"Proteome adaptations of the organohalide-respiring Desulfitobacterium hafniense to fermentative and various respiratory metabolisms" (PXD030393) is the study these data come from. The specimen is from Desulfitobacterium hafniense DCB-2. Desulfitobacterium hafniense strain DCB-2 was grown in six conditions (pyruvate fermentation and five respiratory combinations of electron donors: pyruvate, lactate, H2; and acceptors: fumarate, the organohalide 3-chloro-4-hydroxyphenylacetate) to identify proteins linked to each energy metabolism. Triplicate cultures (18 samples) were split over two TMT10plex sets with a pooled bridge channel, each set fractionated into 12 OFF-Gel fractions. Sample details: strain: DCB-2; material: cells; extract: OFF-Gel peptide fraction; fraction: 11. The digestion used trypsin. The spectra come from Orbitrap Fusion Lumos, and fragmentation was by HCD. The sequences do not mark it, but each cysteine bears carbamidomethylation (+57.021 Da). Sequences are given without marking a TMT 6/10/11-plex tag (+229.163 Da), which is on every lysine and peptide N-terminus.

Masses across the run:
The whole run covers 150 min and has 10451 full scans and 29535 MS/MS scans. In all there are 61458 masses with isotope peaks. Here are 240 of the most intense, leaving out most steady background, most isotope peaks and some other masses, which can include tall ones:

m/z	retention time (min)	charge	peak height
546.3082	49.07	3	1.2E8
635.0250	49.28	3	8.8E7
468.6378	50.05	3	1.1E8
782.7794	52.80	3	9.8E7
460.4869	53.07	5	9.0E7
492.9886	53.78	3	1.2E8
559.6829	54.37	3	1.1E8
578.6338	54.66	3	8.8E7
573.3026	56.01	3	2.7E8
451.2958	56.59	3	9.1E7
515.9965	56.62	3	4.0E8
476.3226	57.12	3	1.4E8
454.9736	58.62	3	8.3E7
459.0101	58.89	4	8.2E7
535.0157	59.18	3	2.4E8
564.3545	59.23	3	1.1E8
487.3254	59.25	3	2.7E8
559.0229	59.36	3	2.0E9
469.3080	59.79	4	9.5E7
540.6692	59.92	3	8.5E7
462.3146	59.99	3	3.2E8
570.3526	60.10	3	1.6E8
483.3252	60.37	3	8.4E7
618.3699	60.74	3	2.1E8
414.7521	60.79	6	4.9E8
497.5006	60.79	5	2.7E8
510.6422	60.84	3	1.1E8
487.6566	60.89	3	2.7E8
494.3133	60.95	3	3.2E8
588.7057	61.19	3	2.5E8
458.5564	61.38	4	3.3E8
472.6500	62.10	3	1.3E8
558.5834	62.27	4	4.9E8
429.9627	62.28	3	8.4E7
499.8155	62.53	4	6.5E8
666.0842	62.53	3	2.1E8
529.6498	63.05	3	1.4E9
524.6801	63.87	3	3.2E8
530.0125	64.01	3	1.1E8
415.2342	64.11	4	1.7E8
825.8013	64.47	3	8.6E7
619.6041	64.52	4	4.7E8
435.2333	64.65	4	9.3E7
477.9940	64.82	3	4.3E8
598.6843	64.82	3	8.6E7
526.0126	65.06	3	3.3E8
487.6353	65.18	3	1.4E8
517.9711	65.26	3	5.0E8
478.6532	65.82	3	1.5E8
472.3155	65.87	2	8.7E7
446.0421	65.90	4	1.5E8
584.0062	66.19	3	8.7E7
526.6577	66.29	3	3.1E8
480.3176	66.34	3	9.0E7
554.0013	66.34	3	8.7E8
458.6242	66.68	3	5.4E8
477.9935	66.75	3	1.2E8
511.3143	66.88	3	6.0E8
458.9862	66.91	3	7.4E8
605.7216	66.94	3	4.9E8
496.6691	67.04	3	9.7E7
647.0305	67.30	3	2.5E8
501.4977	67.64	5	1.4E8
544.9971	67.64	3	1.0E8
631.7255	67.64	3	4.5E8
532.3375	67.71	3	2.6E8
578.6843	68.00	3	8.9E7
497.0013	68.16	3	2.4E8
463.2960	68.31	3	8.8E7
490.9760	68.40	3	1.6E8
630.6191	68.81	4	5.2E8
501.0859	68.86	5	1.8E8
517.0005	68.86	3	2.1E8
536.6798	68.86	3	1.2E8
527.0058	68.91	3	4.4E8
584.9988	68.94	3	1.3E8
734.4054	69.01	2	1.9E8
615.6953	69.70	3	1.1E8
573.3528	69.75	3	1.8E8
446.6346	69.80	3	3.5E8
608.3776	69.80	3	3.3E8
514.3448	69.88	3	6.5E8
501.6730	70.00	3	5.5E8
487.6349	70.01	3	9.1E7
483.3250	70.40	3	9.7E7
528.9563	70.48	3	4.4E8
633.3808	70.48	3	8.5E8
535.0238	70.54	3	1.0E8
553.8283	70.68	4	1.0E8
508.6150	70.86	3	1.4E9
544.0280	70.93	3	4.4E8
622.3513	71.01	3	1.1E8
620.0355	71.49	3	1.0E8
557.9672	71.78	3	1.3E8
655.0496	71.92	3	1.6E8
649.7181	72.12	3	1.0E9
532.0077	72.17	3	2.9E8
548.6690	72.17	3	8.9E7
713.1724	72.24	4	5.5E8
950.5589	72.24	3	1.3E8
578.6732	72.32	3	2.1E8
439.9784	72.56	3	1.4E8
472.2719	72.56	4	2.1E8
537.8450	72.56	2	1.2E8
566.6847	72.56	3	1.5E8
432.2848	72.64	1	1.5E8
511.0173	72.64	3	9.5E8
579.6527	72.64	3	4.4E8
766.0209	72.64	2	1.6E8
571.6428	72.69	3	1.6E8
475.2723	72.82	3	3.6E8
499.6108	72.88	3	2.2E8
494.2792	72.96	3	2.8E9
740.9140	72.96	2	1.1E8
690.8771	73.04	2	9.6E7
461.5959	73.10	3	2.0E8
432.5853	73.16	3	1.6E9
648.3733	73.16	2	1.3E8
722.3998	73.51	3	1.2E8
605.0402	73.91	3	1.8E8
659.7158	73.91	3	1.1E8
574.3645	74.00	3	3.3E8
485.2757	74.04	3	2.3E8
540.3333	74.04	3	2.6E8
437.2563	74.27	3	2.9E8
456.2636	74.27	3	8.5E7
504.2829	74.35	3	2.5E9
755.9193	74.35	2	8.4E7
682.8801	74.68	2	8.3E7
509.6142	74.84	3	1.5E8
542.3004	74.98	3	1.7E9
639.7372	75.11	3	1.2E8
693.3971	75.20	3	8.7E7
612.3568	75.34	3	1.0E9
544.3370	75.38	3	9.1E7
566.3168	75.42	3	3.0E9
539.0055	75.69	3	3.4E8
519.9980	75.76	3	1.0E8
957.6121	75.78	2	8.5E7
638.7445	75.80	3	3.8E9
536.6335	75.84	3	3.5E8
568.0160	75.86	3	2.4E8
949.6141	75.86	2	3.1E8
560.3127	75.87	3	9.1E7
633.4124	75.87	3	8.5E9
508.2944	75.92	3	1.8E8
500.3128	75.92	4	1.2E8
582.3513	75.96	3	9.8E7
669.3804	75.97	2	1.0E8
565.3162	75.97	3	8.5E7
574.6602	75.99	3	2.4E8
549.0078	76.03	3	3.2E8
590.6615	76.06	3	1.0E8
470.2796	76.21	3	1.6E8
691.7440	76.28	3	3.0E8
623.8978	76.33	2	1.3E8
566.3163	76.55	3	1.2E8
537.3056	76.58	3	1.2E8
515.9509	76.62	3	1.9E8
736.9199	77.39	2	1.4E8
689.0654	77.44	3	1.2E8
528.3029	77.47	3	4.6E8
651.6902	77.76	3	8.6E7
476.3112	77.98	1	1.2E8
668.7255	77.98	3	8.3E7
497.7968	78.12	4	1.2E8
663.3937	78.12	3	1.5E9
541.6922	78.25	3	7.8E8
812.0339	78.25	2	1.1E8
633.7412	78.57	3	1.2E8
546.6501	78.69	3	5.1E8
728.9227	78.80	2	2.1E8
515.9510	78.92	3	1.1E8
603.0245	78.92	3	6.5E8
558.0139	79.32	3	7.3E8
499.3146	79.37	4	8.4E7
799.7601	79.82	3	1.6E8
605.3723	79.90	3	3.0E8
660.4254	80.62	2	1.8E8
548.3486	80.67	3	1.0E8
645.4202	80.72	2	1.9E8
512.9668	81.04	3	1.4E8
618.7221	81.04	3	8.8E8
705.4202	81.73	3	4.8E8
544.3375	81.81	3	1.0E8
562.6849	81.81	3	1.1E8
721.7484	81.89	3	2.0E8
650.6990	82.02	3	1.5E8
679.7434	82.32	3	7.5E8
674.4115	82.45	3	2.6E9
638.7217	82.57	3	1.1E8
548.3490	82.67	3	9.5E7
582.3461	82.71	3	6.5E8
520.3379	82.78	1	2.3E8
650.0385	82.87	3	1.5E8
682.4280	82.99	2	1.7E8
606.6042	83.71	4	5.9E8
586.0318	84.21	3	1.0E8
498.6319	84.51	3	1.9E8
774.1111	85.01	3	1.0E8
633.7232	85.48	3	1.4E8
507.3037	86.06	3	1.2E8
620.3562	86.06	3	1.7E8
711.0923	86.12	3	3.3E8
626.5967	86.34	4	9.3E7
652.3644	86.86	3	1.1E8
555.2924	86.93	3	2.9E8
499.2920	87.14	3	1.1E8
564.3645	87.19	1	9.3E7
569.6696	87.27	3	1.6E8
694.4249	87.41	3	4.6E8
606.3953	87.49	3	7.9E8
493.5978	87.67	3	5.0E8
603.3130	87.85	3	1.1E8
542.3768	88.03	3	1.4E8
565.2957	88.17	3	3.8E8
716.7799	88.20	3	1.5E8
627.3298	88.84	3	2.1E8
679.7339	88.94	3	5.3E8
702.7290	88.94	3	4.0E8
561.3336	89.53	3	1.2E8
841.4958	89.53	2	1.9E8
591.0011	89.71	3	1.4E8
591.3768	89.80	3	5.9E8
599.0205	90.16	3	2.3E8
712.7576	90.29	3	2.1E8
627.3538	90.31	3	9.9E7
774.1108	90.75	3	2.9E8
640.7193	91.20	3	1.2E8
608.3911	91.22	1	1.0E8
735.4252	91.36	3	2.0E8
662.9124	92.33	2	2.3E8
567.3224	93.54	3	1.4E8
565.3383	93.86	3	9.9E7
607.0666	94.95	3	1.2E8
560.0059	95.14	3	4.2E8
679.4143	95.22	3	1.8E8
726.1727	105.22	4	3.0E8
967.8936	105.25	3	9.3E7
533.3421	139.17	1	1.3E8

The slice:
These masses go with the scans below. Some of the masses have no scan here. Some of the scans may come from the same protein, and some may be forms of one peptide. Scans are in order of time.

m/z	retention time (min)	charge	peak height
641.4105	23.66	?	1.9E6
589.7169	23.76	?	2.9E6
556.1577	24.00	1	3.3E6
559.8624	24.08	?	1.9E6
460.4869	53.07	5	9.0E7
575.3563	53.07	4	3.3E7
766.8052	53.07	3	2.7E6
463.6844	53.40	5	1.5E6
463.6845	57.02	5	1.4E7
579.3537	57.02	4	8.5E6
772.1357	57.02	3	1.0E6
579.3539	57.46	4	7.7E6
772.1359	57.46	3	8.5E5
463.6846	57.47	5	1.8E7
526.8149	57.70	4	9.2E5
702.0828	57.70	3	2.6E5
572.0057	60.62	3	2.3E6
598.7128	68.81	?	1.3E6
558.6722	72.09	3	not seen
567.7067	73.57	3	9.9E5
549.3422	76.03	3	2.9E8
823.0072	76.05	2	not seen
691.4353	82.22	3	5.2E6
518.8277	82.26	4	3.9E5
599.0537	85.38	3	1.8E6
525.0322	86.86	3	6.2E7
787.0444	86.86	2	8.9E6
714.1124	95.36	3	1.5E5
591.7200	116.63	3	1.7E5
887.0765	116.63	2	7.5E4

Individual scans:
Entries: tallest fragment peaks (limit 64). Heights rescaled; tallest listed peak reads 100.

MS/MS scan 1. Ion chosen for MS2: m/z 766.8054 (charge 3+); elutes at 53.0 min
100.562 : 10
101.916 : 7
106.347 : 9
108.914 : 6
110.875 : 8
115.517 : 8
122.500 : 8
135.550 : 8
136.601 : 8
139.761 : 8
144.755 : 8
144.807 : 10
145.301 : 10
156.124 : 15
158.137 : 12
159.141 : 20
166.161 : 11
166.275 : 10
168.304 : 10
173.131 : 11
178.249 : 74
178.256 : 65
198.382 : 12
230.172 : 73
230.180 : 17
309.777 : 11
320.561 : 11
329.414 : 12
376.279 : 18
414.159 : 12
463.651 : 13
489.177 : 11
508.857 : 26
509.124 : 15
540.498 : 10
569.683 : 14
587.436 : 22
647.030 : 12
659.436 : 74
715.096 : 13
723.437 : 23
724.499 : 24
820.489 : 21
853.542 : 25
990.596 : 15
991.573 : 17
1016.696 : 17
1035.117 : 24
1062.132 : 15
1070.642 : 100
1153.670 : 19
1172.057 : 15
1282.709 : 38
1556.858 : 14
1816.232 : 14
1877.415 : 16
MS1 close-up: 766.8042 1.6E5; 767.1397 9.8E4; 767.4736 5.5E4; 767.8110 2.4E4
Assigned peaks: 230.172 = tag ion; 376.279 = y(1); 508.857 = y(5)^2; 587.436 = b(1); 659.436 = y(4); 723.437 = y(8)^2; 724.499 = b(2); 820.489 = b(7)^2; 853.542 = b(3); 990.596 = b(4); 1016.696 = y(5); 1153.670 = b(5); 1282.709 = b(6)
Top hit: KHEHYEKPSVK
Est. probability: 0.99
From: Small ribosomal subunit protein bS21 (rpsU, B8FUM7)

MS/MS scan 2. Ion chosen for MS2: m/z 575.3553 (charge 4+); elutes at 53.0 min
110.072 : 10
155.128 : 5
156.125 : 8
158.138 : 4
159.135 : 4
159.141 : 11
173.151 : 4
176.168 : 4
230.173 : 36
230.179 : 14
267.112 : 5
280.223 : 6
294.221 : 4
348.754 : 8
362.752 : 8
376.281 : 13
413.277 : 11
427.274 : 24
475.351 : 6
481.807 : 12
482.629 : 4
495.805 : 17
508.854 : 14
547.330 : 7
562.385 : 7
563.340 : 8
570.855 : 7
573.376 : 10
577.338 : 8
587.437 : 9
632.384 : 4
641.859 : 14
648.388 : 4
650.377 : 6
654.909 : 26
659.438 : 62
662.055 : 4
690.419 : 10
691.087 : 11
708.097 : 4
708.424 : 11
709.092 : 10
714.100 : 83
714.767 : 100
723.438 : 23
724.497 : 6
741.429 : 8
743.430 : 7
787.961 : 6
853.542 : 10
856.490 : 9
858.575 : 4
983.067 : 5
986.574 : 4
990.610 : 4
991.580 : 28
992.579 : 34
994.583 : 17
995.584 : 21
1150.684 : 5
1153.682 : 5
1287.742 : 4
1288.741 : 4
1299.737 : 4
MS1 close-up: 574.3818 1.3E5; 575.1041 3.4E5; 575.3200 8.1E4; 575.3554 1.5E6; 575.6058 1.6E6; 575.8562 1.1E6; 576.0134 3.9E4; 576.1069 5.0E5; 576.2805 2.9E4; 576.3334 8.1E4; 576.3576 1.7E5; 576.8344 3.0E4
Same neutral mass as scan 1, at another charge and at about the same time. Recurring here: that scan's b(1), b(2), b(3), b(4), y(1), y(4), y(5)^2 and y(8)^2.
Assigned peaks: 110.072 = immonium H; 230.173 = tag ion; 294.221 = b(1)^2; 362.752 = b(2)^2; 376.281 = y(1); 427.274 = b(3)^2; 475.351 = y(2); 482.629 = y(8)^3; 495.805 = b(4)^2; 508.854 = y(5)^2; 547.330 = b(7)^3; 562.385 = y(3); 570.855 = p-H2O^4; 573.376 = y(6)^2; 577.338 = b(5)^2; 587.437 = b(1); 641.859 = b(6)^2; 650.377 = internal-YEK; 654.909 = y(7)^2; 659.438 = y(4); 723.438 = y(8)^2; 724.497 = b(2); 787.961 = y(9)^2; 853.542 = b(3); 856.490 = y(10)^2; 990.610 = b(4)
Top hit: KHEHYEKPSVK
Est. probability: 0.99
From: Small ribosomal subunit protein bS21 (rpsU, B8FUM7)

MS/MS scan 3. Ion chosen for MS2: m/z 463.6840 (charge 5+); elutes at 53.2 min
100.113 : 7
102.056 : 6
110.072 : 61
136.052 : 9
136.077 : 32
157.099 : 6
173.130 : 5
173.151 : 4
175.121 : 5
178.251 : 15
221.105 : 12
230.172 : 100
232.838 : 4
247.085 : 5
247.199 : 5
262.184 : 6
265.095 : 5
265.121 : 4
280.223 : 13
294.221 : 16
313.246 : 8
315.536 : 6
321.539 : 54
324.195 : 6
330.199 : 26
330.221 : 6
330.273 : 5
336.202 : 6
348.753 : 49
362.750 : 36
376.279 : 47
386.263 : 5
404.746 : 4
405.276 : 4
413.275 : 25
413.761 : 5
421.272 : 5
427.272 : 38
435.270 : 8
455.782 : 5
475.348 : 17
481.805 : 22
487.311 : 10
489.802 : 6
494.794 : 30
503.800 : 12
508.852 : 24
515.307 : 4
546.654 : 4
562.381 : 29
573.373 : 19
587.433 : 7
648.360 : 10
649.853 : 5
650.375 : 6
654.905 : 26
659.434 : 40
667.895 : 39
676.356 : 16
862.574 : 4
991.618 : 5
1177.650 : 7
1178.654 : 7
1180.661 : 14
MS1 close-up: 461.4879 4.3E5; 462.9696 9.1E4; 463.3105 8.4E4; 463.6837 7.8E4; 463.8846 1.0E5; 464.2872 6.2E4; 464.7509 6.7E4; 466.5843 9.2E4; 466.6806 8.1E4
Against scan 1, the neutral mass is about 15.99 Da heavier. Recurring here: scan 1's b(1), y(1), y(4) and y(5)^2.
Assigned peaks: 102.056 = immonium E; 110.072 = immonium H; 136.077 = immonium Y; 230.172 = tag ion; 294.221 = b(1)^2; 330.221 = y(4)^2; 336.202 = b(4)^3; 362.750 = b(2)^2; 376.279 = y(1); 427.272 = b(3)^2; 475.348 = y(2); 487.311 = internal-EK; 494.794 = b(4)-H2O^2; 503.800 = b(4)^2; 508.852 = y(5)^2; 562.381 = y(3); 573.373 = y(6)^2; 587.433 = b(1); 649.853 = b(6)^2; 650.375 = internal-YEK; 654.905 = y(7)^2; 659.434 = y(4)
Top hit: KHEH[Oxidation]YEKPSVK
Est. probability: 0.75
From: Small ribosomal subunit protein bS21 (rpsU, B8FUM7), if the peptide is right

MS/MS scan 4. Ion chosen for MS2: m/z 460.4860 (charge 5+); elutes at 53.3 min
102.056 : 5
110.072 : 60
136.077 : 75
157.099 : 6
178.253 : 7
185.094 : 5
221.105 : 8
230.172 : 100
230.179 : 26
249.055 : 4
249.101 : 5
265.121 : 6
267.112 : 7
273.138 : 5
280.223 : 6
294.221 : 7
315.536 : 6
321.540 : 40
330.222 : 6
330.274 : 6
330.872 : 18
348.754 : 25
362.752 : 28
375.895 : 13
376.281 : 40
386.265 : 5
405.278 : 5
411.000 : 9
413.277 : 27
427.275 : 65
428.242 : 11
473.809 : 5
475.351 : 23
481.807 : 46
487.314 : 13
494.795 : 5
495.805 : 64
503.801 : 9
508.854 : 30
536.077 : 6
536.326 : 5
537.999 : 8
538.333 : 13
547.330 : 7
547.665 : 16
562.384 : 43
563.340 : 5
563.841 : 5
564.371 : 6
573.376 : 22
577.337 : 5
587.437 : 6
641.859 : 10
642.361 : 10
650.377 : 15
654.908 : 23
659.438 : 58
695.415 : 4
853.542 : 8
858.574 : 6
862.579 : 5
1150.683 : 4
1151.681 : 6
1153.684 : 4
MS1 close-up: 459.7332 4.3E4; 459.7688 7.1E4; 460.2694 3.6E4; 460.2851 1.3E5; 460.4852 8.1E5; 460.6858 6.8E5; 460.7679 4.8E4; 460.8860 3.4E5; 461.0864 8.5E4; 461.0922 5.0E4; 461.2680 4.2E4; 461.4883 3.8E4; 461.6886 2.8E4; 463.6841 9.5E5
The same neutral mass as scan 1, at another charge and at about the same time. Recurring here: that scan's b(1), b(3), y(1), y(4) and y(5)^2.
Assigned peaks: 102.056 = immonium E; 110.072 = immonium H; 136.077 = immonium Y; 157.099 = internal-PS-CO; 185.094 = internal-PS; 230.172 = tag ion; 249.101 = internal-HE-H2O; 267.112 = internal-HE; 294.221 = b(1)^2; 330.222 = y(4)^2; 330.872 = b(4)^3; 362.752 = b(2)^2; 376.281 = y(1); 427.275 = b(3)^2; 428.242 = b(6)^3; 475.351 = y(2); 487.314 = internal-EK; 495.805 = b(4)^2; 508.854 = y(5)^2; 547.330 = b(7)^3; 562.384 = y(3); 564.371 = y(6)-H2O^2; 573.376 = y(6)^2; 577.337 = b(5)^2; 587.437 = b(1); 641.859 = b(6)^2; 642.361 = b(6)^2 13C; 650.377 = internal-YEK; 654.908 = y(7)^2; 659.438 = y(4); 853.542 = b(3)
Top hit: KHEHYEKPSVK
Est. probability: 0.99
From: Small ribosomal subunit protein bS21 (rpsU, B8FUM7)

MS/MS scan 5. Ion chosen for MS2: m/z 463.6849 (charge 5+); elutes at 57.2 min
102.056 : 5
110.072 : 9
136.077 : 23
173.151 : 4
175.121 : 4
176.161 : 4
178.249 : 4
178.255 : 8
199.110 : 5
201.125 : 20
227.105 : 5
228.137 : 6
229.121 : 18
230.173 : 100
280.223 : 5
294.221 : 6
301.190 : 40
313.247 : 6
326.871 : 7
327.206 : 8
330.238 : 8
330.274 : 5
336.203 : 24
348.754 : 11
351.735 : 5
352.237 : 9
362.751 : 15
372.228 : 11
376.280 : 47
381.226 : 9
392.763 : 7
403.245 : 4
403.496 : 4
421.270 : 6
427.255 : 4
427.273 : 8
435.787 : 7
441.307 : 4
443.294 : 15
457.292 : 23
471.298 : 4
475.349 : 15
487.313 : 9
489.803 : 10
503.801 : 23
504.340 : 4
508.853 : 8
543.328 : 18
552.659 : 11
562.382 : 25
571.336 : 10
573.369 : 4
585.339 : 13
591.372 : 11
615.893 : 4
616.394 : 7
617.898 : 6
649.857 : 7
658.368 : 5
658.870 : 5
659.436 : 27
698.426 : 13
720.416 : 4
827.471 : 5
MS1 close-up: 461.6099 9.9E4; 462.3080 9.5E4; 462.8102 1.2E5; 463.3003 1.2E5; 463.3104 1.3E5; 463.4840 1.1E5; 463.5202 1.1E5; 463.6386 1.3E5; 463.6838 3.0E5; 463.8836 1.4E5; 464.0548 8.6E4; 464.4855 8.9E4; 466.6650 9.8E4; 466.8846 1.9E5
Compared with scan 1, this peptide measures about 15.99 Da heavier. The peaks in common include that scan's y(1), y(4) and y(5)^2.
Assigned peaks: 102.056 = immonium E; 110.072 = immonium H; 136.077 = immonium Y; 230.173 = tag ion; 294.221 = b(1)^2; 336.203 = b(4)^3; 362.751 = b(2)^2; 376.280 = y(1); 427.273 = b(3)^2; 475.349 = y(2); 503.801 = b(4)^2; 508.853 = y(5)^2; 552.659 = b(7)^3; 562.382 = y(3); 573.369 = y(6)^2; 585.339 = b(5)^2; 649.857 = b(6)^2; 659.436 = y(4)
Top hit: KHEH[Oxidation]YEKPSVK
Est. probability: 0.90
From: Small ribosomal subunit protein bS21 (rpsU, B8FUM7)

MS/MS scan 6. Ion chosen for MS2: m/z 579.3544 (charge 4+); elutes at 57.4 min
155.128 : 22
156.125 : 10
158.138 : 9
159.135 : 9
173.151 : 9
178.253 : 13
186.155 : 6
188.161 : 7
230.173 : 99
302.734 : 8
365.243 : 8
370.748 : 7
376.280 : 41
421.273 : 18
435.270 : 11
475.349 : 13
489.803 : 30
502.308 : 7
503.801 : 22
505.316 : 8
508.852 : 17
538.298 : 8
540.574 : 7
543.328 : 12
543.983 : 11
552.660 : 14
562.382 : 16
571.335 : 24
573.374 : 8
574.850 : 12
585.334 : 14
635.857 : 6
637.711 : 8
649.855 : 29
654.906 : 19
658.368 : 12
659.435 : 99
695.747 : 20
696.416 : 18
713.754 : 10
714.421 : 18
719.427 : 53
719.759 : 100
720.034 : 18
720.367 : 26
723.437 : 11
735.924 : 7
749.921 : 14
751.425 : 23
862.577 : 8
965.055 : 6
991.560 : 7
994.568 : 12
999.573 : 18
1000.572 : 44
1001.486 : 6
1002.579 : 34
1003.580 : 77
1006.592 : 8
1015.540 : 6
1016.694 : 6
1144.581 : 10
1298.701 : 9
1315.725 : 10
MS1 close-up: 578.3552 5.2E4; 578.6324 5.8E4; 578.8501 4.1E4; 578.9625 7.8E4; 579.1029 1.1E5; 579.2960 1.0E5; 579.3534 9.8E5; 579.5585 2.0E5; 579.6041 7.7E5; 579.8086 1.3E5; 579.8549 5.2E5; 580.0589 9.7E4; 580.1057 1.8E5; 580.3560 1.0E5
The same neutral mass as scan 5, in a different charge state and at about the same time. A modification may sit on another residue here, which would move the fragments between the two sites. The peaks in common include scan 5's b(6)^2, b(7)^3, y(1), y(2), y(3), y(4), y(5)^2 and y(6)^2.
Assigned peaks: 230.173 = tag ion; 370.748 = b(2)^2; 376.280 = y(1); 435.270 = b(3)^2; 475.349 = y(2); 503.801 = b(4)^2; 508.852 = y(5)^2; 552.660 = b(7)^3; 562.382 = y(3); 573.374 = y(6)^2; 574.850 = p-H2O^4; 585.334 = b(5)^2; 649.855 = b(6)^2; 654.906 = y(7)^2; 659.435 = y(4); 723.437 = y(8)^2; 1006.592 = b(4); 1016.694 = y(5); 1298.701 = b(6)
Top hit: KH[Oxidation]EHYEKPSVK
Est. probability: 0.90
From: Small ribosomal subunit protein bS21 (rpsU, B8FUM7)

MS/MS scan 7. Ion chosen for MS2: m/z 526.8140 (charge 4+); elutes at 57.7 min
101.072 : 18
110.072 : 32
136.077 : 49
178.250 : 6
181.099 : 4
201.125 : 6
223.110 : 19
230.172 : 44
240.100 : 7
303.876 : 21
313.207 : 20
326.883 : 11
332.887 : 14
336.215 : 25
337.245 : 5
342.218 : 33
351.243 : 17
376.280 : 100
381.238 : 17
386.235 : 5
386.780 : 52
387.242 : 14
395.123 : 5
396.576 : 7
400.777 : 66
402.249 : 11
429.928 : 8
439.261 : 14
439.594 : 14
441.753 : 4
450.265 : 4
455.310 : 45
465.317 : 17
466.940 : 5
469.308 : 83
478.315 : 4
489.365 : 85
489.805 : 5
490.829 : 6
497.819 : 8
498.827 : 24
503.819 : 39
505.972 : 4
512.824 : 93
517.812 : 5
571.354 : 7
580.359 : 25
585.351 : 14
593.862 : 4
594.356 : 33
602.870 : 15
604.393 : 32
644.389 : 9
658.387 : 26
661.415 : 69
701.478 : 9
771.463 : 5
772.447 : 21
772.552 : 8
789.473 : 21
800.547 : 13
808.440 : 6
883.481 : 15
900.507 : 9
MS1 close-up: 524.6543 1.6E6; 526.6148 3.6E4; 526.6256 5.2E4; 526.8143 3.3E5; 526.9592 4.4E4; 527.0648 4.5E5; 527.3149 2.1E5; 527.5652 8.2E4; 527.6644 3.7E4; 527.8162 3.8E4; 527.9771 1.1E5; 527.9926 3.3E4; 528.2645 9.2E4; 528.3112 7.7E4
Assigned peaks: 101.072 = immonium Q; 110.072 = immonium H; 136.077 = immonium Y; 230.172 = tag ion; 313.207 = b(4)^3; 342.218 = b(5)^3; 351.243 = b(2)^2; 376.280 = y(1); 386.235 = y(5)-H2O^2; 396.576 = b(6)^3; 400.777 = b(3)^2; 439.261 = b(7)^3; 439.594 = b(7)^3 13C; 450.265 = y(6)-H2O^2; 469.308 = b(4)^2; 489.365 = y(2); 503.819 = b(5)-H2O^2; 512.824 = b(5)^2; 585.351 = b(6)-H2O^2; 594.356 = b(6)^2; 604.393 = y(3); 644.389 = y(4)-NH3; 658.387 = b(7)^2; 661.415 = y(4); 701.478 = b(2); 771.463 = y(5)-H2O; 772.447 = y(5)-NH3; 772.552 = a(3); 789.473 = y(5); 800.547 = b(3); 808.440 = b(10)^2; 900.507 = y(6)-NH3
Top hit: KNVHSYQQGDLK
Est. probability: 0.99
From: Radical SAM domain protein (Dhaf_4919, B8G0H7)

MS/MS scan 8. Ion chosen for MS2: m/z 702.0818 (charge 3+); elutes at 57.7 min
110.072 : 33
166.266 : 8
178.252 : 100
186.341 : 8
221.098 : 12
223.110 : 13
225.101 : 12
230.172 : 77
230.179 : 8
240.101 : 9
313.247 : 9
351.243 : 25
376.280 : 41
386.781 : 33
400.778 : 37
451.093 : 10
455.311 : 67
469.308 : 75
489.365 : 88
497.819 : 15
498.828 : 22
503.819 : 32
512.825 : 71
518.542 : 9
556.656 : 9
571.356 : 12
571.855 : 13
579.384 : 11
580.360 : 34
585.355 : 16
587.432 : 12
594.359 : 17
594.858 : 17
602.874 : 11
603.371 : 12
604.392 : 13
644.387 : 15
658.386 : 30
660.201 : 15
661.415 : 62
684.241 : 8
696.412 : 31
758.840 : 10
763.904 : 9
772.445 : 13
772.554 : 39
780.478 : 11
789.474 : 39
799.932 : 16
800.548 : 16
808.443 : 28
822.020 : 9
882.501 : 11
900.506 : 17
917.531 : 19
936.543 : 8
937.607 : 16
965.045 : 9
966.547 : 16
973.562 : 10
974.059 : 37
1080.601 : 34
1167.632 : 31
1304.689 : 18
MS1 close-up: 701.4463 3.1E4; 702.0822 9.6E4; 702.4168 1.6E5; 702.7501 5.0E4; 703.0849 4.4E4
Same neutral mass as scan 7, at another charge and at about the same time. Recurring here: that scan's b(6)^2, b(7)^2, b(10)^2, y(1), y(2), y(3), y(4) and y(5).
Assigned peaks: 110.072 = immonium H; 225.101 = internal-HS; 230.172 = tag ion; 351.243 = b(2)^2; 376.280 = y(1); 400.778 = b(3)^2; 469.308 = b(4)^2; 489.365 = y(2); 503.819 = b(5)-H2O^2; 512.825 = b(5)^2; 585.355 = b(6)-H2O^2; 587.432 = b(1); 594.359 = b(6)^2; 594.858 = b(6)^2 13C; 604.392 = y(3); 644.387 = y(4)-NH3; 658.386 = b(7)^2; 661.415 = y(4); 696.412 = p-NH3^3; 772.445 = y(5)-NH3; 772.554 = a(3); 789.474 = y(5); 799.932 = b(10)-NH3^2; 800.548 = b(3); 808.443 = b(10)^2; 900.506 = y(6)-NH3; 917.531 = y(6); 937.607 = b(4); 1080.601 = y(7); 1167.632 = y(8); 1304.689 = y(9)
Top hit: KNVHSYQQGDLK
Est. probability: 0.99
From: Radical SAM domain protein (Dhaf_4919, B8G0H7)

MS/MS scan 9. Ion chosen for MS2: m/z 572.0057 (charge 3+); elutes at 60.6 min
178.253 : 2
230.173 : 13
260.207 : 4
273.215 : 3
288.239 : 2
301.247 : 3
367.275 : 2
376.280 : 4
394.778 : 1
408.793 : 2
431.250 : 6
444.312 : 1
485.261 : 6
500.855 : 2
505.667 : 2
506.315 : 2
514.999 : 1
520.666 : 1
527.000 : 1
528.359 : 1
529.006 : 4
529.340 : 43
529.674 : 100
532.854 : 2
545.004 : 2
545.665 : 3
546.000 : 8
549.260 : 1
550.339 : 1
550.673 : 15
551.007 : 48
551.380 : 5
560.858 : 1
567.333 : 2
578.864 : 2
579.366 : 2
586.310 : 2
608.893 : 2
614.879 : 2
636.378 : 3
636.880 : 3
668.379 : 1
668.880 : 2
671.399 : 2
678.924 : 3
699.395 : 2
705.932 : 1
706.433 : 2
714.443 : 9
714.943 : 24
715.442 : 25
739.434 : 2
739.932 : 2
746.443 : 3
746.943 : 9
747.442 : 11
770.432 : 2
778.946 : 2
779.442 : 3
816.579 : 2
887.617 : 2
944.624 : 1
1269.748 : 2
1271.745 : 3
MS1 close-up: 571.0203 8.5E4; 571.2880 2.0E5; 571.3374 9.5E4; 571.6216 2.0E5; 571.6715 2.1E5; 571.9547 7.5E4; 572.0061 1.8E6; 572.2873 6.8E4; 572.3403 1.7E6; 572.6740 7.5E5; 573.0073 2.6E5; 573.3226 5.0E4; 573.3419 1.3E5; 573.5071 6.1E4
Assigned peaks: none
Top hit: no reliable match

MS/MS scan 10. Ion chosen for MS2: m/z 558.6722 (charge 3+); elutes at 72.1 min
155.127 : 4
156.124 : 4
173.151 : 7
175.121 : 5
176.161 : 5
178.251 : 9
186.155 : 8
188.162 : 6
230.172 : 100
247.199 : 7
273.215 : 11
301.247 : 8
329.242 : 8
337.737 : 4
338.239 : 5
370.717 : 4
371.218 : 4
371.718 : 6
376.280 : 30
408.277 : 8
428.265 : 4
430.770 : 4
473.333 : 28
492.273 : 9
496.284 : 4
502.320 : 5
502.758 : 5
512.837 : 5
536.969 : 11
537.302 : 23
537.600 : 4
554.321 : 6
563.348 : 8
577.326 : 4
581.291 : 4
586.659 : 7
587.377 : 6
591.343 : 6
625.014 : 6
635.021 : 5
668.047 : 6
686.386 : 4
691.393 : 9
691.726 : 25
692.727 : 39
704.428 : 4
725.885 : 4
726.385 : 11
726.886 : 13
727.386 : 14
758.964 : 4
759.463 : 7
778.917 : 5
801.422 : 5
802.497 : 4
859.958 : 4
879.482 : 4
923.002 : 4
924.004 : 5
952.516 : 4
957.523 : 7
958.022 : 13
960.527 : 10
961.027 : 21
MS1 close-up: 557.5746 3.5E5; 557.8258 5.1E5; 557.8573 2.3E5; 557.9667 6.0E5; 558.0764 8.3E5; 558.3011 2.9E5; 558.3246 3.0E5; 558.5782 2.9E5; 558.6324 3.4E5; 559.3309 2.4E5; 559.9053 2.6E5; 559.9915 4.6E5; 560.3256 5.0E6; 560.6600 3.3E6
Assigned peaks: none
Top hit: no confident match

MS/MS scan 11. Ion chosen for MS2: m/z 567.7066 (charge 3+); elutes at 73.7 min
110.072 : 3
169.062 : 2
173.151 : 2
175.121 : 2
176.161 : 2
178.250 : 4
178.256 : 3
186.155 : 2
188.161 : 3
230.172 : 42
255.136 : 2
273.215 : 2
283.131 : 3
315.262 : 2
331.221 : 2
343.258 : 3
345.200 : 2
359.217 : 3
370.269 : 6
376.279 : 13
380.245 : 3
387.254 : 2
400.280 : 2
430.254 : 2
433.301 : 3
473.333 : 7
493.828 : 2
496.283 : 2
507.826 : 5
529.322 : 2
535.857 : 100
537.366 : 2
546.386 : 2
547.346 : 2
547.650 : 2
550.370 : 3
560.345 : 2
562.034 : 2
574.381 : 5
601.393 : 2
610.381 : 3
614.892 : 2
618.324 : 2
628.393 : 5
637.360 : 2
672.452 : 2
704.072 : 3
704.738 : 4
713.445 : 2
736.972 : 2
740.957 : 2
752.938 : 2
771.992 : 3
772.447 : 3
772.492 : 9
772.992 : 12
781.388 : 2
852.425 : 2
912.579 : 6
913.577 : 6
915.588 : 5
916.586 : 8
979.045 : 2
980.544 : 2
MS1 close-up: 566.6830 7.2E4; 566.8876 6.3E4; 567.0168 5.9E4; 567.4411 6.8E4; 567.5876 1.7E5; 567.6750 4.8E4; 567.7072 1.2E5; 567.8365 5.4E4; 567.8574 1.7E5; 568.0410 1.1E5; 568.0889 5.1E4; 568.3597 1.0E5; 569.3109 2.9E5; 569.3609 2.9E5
Assigned peaks: 230.172 = tag ion; 331.221 = a(1); 359.217 = b(1); 376.279 = y(1); 430.254 = b(2); 473.333 = y(2); 507.826 = b(5)^2; 562.034 = p-NH3^3; 574.381 = y(3); 614.892 = b(7)^2
Top hit: EALKNITPK
Est. probability: 0.85
From: Bifunctional protein GlmU (glmU, B8FY55)

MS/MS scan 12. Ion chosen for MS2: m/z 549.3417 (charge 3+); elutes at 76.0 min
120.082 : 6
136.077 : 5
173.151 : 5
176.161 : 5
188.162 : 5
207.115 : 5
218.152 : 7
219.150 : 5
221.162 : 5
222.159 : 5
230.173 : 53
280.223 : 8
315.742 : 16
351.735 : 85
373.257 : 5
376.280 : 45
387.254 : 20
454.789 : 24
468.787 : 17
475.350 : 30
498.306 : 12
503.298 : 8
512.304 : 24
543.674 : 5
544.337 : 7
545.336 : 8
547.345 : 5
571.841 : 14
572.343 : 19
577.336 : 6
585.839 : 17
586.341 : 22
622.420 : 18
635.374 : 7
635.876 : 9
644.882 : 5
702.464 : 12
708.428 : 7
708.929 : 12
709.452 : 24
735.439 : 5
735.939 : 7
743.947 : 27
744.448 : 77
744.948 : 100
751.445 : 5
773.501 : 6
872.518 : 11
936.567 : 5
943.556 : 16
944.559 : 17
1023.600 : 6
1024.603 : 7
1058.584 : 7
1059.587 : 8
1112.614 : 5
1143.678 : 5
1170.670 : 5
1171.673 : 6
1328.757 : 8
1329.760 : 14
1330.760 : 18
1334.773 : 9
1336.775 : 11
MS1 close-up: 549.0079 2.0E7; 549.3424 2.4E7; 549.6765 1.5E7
Assigned peaks: 120.082 = immonium F; 136.077 = immonium Y; 230.173 = tag ion; 351.735 = b(2)^2; 376.280 = y(1); 387.254 = b(3)^2; 468.787 = b(4)^2; 475.350 = y(2); 503.298 = b(5)-H2O^2; 512.304 = b(5)^2; 585.839 = b(6)^2; 586.341 = b(6)^2 13C; 622.420 = y(3); 635.374 = b(7)^2; 635.876 = b(7)^2 13C; 702.464 = b(2); 709.452 = y(4); 773.501 = b(3); 872.518 = y(5); 936.567 = b(4); 943.556 = y(6); 944.559 = y(6) 13C; 1023.600 = b(5); 1024.603 = b(5) 13C; 1058.584 = y(7); 1059.587 = y(7) 13C; 1170.670 = b(6); 1171.673 = b(6) 13C
Top hit: KDAYSFVK as its M+1 isotope
Est. probability: 0.99
From: Hydrogen:quinone oxidoreductase (Dhaf_2742, B8FWF6)

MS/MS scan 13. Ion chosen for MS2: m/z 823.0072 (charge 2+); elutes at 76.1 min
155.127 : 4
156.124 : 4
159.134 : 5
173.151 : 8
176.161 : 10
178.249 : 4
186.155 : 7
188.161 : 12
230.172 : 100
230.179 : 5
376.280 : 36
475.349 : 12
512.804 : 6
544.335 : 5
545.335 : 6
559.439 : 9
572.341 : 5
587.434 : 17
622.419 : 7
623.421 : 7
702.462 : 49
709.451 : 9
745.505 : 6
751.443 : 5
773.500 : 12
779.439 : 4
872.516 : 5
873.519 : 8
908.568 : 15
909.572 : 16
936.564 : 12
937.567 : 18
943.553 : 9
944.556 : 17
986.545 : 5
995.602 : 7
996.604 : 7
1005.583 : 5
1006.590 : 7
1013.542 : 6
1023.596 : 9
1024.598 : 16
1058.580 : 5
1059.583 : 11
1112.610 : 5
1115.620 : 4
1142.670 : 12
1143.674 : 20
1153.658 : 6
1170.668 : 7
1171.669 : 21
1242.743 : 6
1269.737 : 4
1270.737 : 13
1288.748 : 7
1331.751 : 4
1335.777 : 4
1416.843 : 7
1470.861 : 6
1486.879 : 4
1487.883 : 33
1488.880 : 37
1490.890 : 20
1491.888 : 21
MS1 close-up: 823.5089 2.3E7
Assigned peaks: 230.172 = tag ion; 376.280 = y(1); 475.349 = y(2); 559.439 = a(1); 587.434 = b(1); 622.419 = y(3); 702.462 = b(2); 709.451 = y(4); 745.505 = a(3); 773.500 = b(3); 872.516 = y(5); 908.568 = a(4); 909.572 = a(4) 13C; 936.564 = b(4); 943.553 = y(6); 995.602 = a(5); 996.604 = a(5) 13C; 1005.583 = b(5)-H2O; 1023.596 = b(5); 1058.580 = y(7); 1142.670 = a(6); 1170.668 = b(6); 1269.737 = b(7)
Top hit: KDAYSFVK
Est. probability: 0.99
From: Hydrogen:quinone oxidoreductase (Dhaf_2742, B8FWF6)

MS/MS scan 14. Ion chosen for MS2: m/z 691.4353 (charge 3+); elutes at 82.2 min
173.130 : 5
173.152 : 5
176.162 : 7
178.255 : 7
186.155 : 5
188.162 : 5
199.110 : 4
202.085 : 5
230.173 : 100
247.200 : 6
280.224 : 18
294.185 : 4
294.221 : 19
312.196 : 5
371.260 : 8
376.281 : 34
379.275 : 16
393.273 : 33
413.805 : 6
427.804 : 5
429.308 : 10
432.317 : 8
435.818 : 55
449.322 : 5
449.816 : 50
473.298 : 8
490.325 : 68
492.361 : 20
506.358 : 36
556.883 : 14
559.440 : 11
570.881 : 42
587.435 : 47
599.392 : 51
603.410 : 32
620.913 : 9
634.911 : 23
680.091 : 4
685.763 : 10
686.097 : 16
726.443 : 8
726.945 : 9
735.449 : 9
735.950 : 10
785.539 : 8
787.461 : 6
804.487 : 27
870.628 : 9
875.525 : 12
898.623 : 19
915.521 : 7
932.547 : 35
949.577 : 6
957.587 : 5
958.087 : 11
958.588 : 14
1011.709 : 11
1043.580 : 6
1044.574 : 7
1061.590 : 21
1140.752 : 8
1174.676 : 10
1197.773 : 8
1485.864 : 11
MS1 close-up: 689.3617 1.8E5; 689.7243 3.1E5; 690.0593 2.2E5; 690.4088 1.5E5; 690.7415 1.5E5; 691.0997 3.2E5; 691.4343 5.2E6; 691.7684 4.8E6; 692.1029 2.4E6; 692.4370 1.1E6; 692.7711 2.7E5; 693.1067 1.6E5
Assigned peaks: 199.110 = internal-PT; 202.085 = internal-NS; 230.173 = tag ion; 294.185 = internal-PTL-H2O; 294.221 = b(1)^2; 312.196 = internal-PTL; 376.281 = y(1); 393.273 = b(3)^2; 449.816 = b(4)^2; 473.298 = y(2)-NH3; 490.325 = y(2); 506.358 = b(5)^2; 559.440 = a(1); 570.881 = b(6)^2; 587.435 = b(1); 599.392 = b(7)^2; 603.410 = y(3); 634.911 = b(8)^2; 685.763 = p-NH3^3; 686.097 = p-NH3^3 13C; 726.443 = b(10)-H2O^2; 726.945 = b(10)-H2O^2 13C; 735.449 = b(10)^2; 735.950 = b(10)^2 13C; 785.539 = b(3); 787.461 = y(5)-NH3; 804.487 = y(5); 870.628 = a(4); 875.525 = y(6); 898.623 = b(4); 915.521 = y(7)-NH3; 932.547 = y(7); 1011.709 = b(5); 1043.580 = y(8)-H2O; 1044.574 = y(8)-NH3; 1061.590 = y(8); 1140.752 = b(6); 1174.676 = y(9); 1197.773 = b(7); 1485.864 = y(12)
Top hit: KPTLLEGANSLNK
Est. probability: 0.99
From: Iron-containing alcohol dehydrogenase (Dhaf_2180, B8FSK3)

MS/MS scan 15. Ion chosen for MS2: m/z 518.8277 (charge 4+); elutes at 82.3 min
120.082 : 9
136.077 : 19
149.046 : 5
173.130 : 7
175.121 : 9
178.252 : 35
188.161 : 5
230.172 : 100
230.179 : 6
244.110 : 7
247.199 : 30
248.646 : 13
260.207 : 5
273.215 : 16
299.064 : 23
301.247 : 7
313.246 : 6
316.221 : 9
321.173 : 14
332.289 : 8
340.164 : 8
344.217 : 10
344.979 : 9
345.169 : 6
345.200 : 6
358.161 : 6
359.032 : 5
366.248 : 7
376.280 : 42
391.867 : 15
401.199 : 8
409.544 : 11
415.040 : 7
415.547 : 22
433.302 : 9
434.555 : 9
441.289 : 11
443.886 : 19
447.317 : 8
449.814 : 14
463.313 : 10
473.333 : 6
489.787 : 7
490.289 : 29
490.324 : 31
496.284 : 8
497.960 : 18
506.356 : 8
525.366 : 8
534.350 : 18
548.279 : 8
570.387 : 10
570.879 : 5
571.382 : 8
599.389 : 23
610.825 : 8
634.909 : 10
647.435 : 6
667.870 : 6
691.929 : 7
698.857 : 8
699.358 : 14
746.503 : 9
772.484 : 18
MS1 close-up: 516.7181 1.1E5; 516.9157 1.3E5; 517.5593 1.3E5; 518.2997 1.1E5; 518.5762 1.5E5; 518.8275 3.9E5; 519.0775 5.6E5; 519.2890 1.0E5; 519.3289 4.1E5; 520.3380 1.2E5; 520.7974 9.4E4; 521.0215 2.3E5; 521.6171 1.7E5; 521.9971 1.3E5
Same neutral mass as scan 14, in a different charge state and at about the same time. Shared peaks include scan 14's b(4)^2, b(5)^2, b(6)^2, b(7)^2, b(8)^2, y(1) and y(2).
Assigned peaks: 230.172 = tag ion; 376.280 = y(1); 449.814 = b(4)^2; 490.324 = y(2); 506.356 = b(5)^2; 570.879 = b(6)^2; 599.389 = b(7)^2; 634.909 = b(8)^2; 691.929 = b(9)^2
Top hit: KPTLLEGANSLNK
Est. probability: 0.99
From: Iron-containing alcohol dehydrogenase (Dhaf_2180, B8FSK3)

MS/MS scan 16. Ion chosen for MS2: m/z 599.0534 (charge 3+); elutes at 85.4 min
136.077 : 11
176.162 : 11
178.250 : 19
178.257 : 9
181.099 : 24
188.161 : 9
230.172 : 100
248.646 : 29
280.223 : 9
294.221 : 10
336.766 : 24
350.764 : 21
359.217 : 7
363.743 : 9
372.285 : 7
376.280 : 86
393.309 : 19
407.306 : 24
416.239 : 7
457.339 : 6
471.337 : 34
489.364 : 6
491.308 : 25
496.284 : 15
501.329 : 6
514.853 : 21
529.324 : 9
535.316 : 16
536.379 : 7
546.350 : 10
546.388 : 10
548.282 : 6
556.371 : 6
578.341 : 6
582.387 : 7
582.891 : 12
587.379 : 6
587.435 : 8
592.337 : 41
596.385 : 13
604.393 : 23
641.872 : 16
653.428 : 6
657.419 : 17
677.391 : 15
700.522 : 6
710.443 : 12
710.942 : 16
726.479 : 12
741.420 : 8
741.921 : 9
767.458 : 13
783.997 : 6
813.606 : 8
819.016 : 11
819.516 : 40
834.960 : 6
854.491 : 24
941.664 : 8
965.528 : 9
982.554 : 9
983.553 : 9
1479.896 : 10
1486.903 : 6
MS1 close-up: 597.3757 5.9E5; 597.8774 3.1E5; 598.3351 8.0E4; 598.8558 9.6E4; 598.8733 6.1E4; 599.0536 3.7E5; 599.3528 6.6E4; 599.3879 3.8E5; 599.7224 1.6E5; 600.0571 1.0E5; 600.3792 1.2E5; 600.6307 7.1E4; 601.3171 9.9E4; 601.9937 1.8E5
Assigned peaks: 136.077 = immonium Y; 230.172 = tag ion; 294.221 = b(1)^2; 350.764 = b(2)^2; 376.280 = y(1); 407.306 = b(3)^2; 471.337 = b(4)^2; 491.308 = y(2); 514.853 = b(5)^2; 587.379 = b(6)-H2O^2; 587.435 = b(1); 596.385 = b(6)^2; 604.393 = y(3); 700.522 = b(2); 710.443 = b(8)^2; 710.942 = b(8)^2 13C; 767.458 = y(4); 813.606 = b(3); 854.491 = y(5); 941.664 = b(4); 965.528 = y(6)-NH3; 982.554 = y(6); 983.553 = y(6) 13C
Top hit: KLIQSYIDK
Est. probability: 0.99
From: Zinc finger SWIM domain protein (Dhaf_2005, B8FRC7)

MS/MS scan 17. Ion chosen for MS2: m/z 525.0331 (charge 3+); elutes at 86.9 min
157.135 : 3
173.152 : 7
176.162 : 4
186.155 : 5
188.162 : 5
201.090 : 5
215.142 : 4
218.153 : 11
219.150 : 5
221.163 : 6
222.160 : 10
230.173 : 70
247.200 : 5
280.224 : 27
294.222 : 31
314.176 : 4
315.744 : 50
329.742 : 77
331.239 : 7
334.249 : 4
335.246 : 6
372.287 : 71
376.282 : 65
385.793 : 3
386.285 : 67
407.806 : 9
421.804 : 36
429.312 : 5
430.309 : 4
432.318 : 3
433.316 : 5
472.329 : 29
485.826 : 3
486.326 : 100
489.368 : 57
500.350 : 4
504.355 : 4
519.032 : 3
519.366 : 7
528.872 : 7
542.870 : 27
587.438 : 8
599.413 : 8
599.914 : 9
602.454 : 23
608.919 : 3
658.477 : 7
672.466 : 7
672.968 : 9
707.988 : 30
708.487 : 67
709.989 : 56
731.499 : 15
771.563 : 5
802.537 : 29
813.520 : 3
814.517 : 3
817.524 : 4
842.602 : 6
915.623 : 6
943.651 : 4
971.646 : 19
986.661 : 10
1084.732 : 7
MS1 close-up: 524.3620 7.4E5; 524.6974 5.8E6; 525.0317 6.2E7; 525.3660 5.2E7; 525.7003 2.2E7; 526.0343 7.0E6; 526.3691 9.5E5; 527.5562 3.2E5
Assigned peaks: 201.090 = internal-AE; 230.173 = tag ion; 294.222 = b(1)^2; 314.176 = internal-IAE; 329.742 = b(2)^2; 376.282 = y(1); 386.285 = b(3)^2; 421.804 = b(4)^2; 486.326 = b(5)^2; 489.368 = y(2); 519.032 = p-H2O^3; 542.870 = b(6)^2; 587.438 = b(1); 599.413 = b(7)^2; 599.914 = b(7)^2 13C; 602.454 = y(3); 658.477 = b(2); 731.499 = y(4); 771.563 = b(3); 802.537 = y(5); 842.602 = b(4); 915.623 = y(6); 943.651 = a(5); 971.646 = b(5); 986.661 = y(7); 1084.732 = b(6)
Top hit: KAIAEILK
Est. probability: 0.99
From: Small ribosomal subunit protein uS8 (rpsH, B8G1Y0)

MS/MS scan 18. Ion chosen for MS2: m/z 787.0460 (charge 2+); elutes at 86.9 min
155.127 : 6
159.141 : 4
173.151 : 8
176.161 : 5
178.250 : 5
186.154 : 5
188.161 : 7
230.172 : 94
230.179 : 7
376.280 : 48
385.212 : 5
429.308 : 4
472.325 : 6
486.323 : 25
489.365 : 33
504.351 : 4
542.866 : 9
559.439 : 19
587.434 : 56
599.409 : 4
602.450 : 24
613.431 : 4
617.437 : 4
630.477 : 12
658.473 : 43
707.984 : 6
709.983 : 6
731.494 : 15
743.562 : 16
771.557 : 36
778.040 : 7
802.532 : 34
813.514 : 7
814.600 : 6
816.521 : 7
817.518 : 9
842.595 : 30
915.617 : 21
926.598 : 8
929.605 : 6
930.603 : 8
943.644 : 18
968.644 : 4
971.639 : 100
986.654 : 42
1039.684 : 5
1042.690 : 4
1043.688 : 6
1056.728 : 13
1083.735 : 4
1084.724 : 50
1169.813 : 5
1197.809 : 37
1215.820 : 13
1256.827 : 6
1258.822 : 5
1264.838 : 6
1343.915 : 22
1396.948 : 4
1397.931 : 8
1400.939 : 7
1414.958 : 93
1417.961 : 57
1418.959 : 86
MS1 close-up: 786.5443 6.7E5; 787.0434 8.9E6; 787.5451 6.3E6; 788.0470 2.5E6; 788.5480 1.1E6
Same neutral mass as scan 17, at another charge and at about the same time. Shared peaks include scan 17's b(7)^2, y(1), y(2), y(3), y(4), y(5), y(6) and y(7).
Assigned peaks: 230.172 = tag ion; 376.280 = y(1); 385.212 = internal-AIAE; 486.323 = b(5)^2; 489.365 = y(2); 542.866 = b(6)^2; 559.439 = a(1); 587.434 = b(1); 599.409 = b(7)^2; 602.450 = y(3); 630.477 = a(2); 658.473 = b(2); 731.494 = y(4); 743.562 = a(3); 771.557 = b(3); 778.040 = p-H2O^2; 802.532 = y(5); 814.600 = a(4); 842.595 = b(4); 915.617 = y(6); 943.644 = a(5); 968.644 = y(7)-H2O; 971.639 = b(5); 986.654 = y(7); 1056.728 = a(6); 1084.724 = b(6); 1169.813 = a(7); 1197.809 = b(7)
Top hit: KAIAEILK
Est. probability: 0.99
From: Small ribosomal subunit protein uS8 (rpsH, B8G1Y0)

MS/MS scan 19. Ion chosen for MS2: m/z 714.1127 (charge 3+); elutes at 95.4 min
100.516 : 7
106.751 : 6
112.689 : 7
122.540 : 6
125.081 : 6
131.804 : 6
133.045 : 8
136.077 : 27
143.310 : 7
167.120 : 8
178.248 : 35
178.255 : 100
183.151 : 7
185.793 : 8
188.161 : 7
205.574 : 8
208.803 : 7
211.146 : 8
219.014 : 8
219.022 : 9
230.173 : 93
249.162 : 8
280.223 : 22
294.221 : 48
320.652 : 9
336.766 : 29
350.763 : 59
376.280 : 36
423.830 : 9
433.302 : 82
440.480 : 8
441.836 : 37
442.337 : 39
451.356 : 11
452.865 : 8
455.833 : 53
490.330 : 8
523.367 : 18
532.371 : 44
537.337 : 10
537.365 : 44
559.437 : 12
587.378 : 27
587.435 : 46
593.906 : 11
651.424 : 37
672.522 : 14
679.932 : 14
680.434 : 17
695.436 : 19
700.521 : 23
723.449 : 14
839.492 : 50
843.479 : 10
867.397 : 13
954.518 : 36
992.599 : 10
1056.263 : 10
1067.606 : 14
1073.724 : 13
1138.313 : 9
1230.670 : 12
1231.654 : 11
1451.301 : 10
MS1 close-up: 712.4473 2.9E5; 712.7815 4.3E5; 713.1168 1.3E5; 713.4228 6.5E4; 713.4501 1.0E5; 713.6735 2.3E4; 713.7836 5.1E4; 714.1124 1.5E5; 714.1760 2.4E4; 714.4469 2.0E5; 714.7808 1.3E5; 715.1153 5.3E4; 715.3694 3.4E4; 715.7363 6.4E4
Assigned peaks: 136.077 = immonium Y; 183.151 = internal-IP-CO; 211.146 = internal-IP; 230.173 = tag ion; 294.221 = b(1)^2; 350.763 = b(2)^2; 376.280 = y(1); 433.302 = y(2); 455.833 = b(4)^2; 532.371 = y(3); 537.365 = b(5)^2; 559.437 = a(1); 587.435 = b(1); 593.906 = b(6)^2; 651.424 = b(7)^2; 672.522 = a(2); 679.932 = b(8)^2; 680.434 = b(8)^2 13C; 695.436 = y(4); 700.521 = b(2); 723.449 = b(9)^2; 839.492 = y(6); 954.518 = y(7); 1067.606 = y(8); 1073.724 = b(5); 1230.670 = y(9)
Top hit: KIPIYIN[Deamidated]GSYVGK
Est. probability: 0.99
From: PEGA domain-containing protein (Dhaf_4294, B8FUM9)

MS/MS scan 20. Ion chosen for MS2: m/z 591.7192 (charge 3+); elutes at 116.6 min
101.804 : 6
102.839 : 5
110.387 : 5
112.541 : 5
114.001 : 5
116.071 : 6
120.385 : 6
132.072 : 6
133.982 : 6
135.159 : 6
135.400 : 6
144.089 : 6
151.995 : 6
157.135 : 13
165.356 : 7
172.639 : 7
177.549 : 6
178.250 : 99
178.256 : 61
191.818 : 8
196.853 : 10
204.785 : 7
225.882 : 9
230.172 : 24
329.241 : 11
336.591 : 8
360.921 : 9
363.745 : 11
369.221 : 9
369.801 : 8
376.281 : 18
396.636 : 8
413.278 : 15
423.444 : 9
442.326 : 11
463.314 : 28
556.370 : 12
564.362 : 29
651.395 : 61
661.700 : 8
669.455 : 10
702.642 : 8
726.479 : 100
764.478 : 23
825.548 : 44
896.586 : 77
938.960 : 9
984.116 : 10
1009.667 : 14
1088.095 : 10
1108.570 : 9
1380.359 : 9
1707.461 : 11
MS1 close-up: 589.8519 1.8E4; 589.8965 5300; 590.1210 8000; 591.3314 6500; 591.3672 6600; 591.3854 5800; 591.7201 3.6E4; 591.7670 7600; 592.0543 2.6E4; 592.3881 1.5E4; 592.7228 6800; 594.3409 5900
Assigned peaks: 230.172 = tag ion; 329.241 = b(1); 376.281 = y(1); 442.326 = b(2); 463.314 = y(2); 556.370 = b(4); 564.362 = y(3); 651.395 = y(4); 669.455 = b(5); 726.479 = b(6); 764.478 = y(5); 825.548 = b(7); 896.586 = b(8); 1009.667 = b(9)
Top hit: VLGGLGVAILSTSK
Est. probability: 0.99
From: Small ribosomal subunit protein uS8 (rpsH, B8G1Y0)

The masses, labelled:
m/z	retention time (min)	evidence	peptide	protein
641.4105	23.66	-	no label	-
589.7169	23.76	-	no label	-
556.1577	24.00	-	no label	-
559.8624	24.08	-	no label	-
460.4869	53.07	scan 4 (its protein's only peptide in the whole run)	KHEHYEKPSVK	rpsU (rests on one peptide)
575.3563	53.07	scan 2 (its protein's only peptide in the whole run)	KHEHYEKPSVK	rpsU (rests on one peptide)
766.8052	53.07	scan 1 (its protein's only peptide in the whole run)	KHEHYEKPSVK	rpsU (rests on one peptide)
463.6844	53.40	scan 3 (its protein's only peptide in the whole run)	KHEH[Oxidation]YEKPSVK (uncertain)	rpsU, if the peptide is right (rests on one peptide)
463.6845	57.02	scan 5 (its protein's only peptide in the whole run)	KHEH[Oxidation]YEKPSVK	rpsU (rests on one peptide)
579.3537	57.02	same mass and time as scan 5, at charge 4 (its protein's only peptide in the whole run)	KHEH[Oxidation]YEKPSVK	rpsU (rests on one peptide)
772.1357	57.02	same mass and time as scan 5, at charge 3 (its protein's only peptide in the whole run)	KHEH[Oxidation]YEKPSVK	rpsU (rests on one peptide)
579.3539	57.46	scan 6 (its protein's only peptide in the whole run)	KH[Oxidation]EHYEKPSVK	rpsU (rests on one peptide)
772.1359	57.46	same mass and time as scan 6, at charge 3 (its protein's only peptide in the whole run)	KH[Oxidation]EHYEKPSVK	rpsU (rests on one peptide)
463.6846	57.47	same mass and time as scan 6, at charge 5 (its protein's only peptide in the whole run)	KH[Oxidation]EHYEKPSVK	rpsU (rests on one peptide)
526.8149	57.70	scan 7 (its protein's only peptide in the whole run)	KNVHSYQQGDLK	Radical SAM domain protein (B8G0H7) (rests on one peptide)
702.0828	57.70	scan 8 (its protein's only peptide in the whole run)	KNVHSYQQGDLK	Radical SAM domain protein (B8G0H7) (rests on one peptide)
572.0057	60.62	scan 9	no label	-
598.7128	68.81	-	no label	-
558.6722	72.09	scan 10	no label	-
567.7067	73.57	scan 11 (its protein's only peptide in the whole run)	EALKNITPK	glmU (rests on one peptide)
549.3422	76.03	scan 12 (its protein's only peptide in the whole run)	KDAYSFVK as its M+1 isotope	Hydrogen:quinone oxidoreductase (B8FWF6) (rests on one peptide)
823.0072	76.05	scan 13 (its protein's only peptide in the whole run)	KDAYSFVK	Hydrogen:quinone oxidoreductase (B8FWF6) (rests on one peptide)
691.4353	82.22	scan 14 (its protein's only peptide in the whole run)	KPTLLEGANSLNK	Iron-containing alcohol dehydrogenase (B8FSK3) (rests on one peptide)
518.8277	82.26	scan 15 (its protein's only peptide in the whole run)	KPTLLEGANSLNK	Iron-containing alcohol dehydrogenase (B8FSK3) (rests on one peptide)
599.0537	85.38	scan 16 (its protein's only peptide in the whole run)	KLIQSYIDK	Zinc finger SWIM domain protein (B8FRC7) (rests on one peptide)
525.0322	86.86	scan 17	KAIAEILK	rpsH
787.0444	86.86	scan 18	KAIAEILK	rpsH
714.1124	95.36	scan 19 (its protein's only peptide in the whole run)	KIPIYIN[Deamidated]GSYVGK	PEGA domain-containing protein (B8FUM9) (rests on one peptide)
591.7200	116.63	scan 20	VLGGLGVAILSTSK	rpsH
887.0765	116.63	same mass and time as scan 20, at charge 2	VLGGLGVAILSTSK	rpsH

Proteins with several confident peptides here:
- Scans 17, 18 and 20: 2 peptides of Small ribosomal subunit protein uS8 (rpsH, B8G1Y0). These scans cover residues 34-41 and 97-110 of its 132 residues.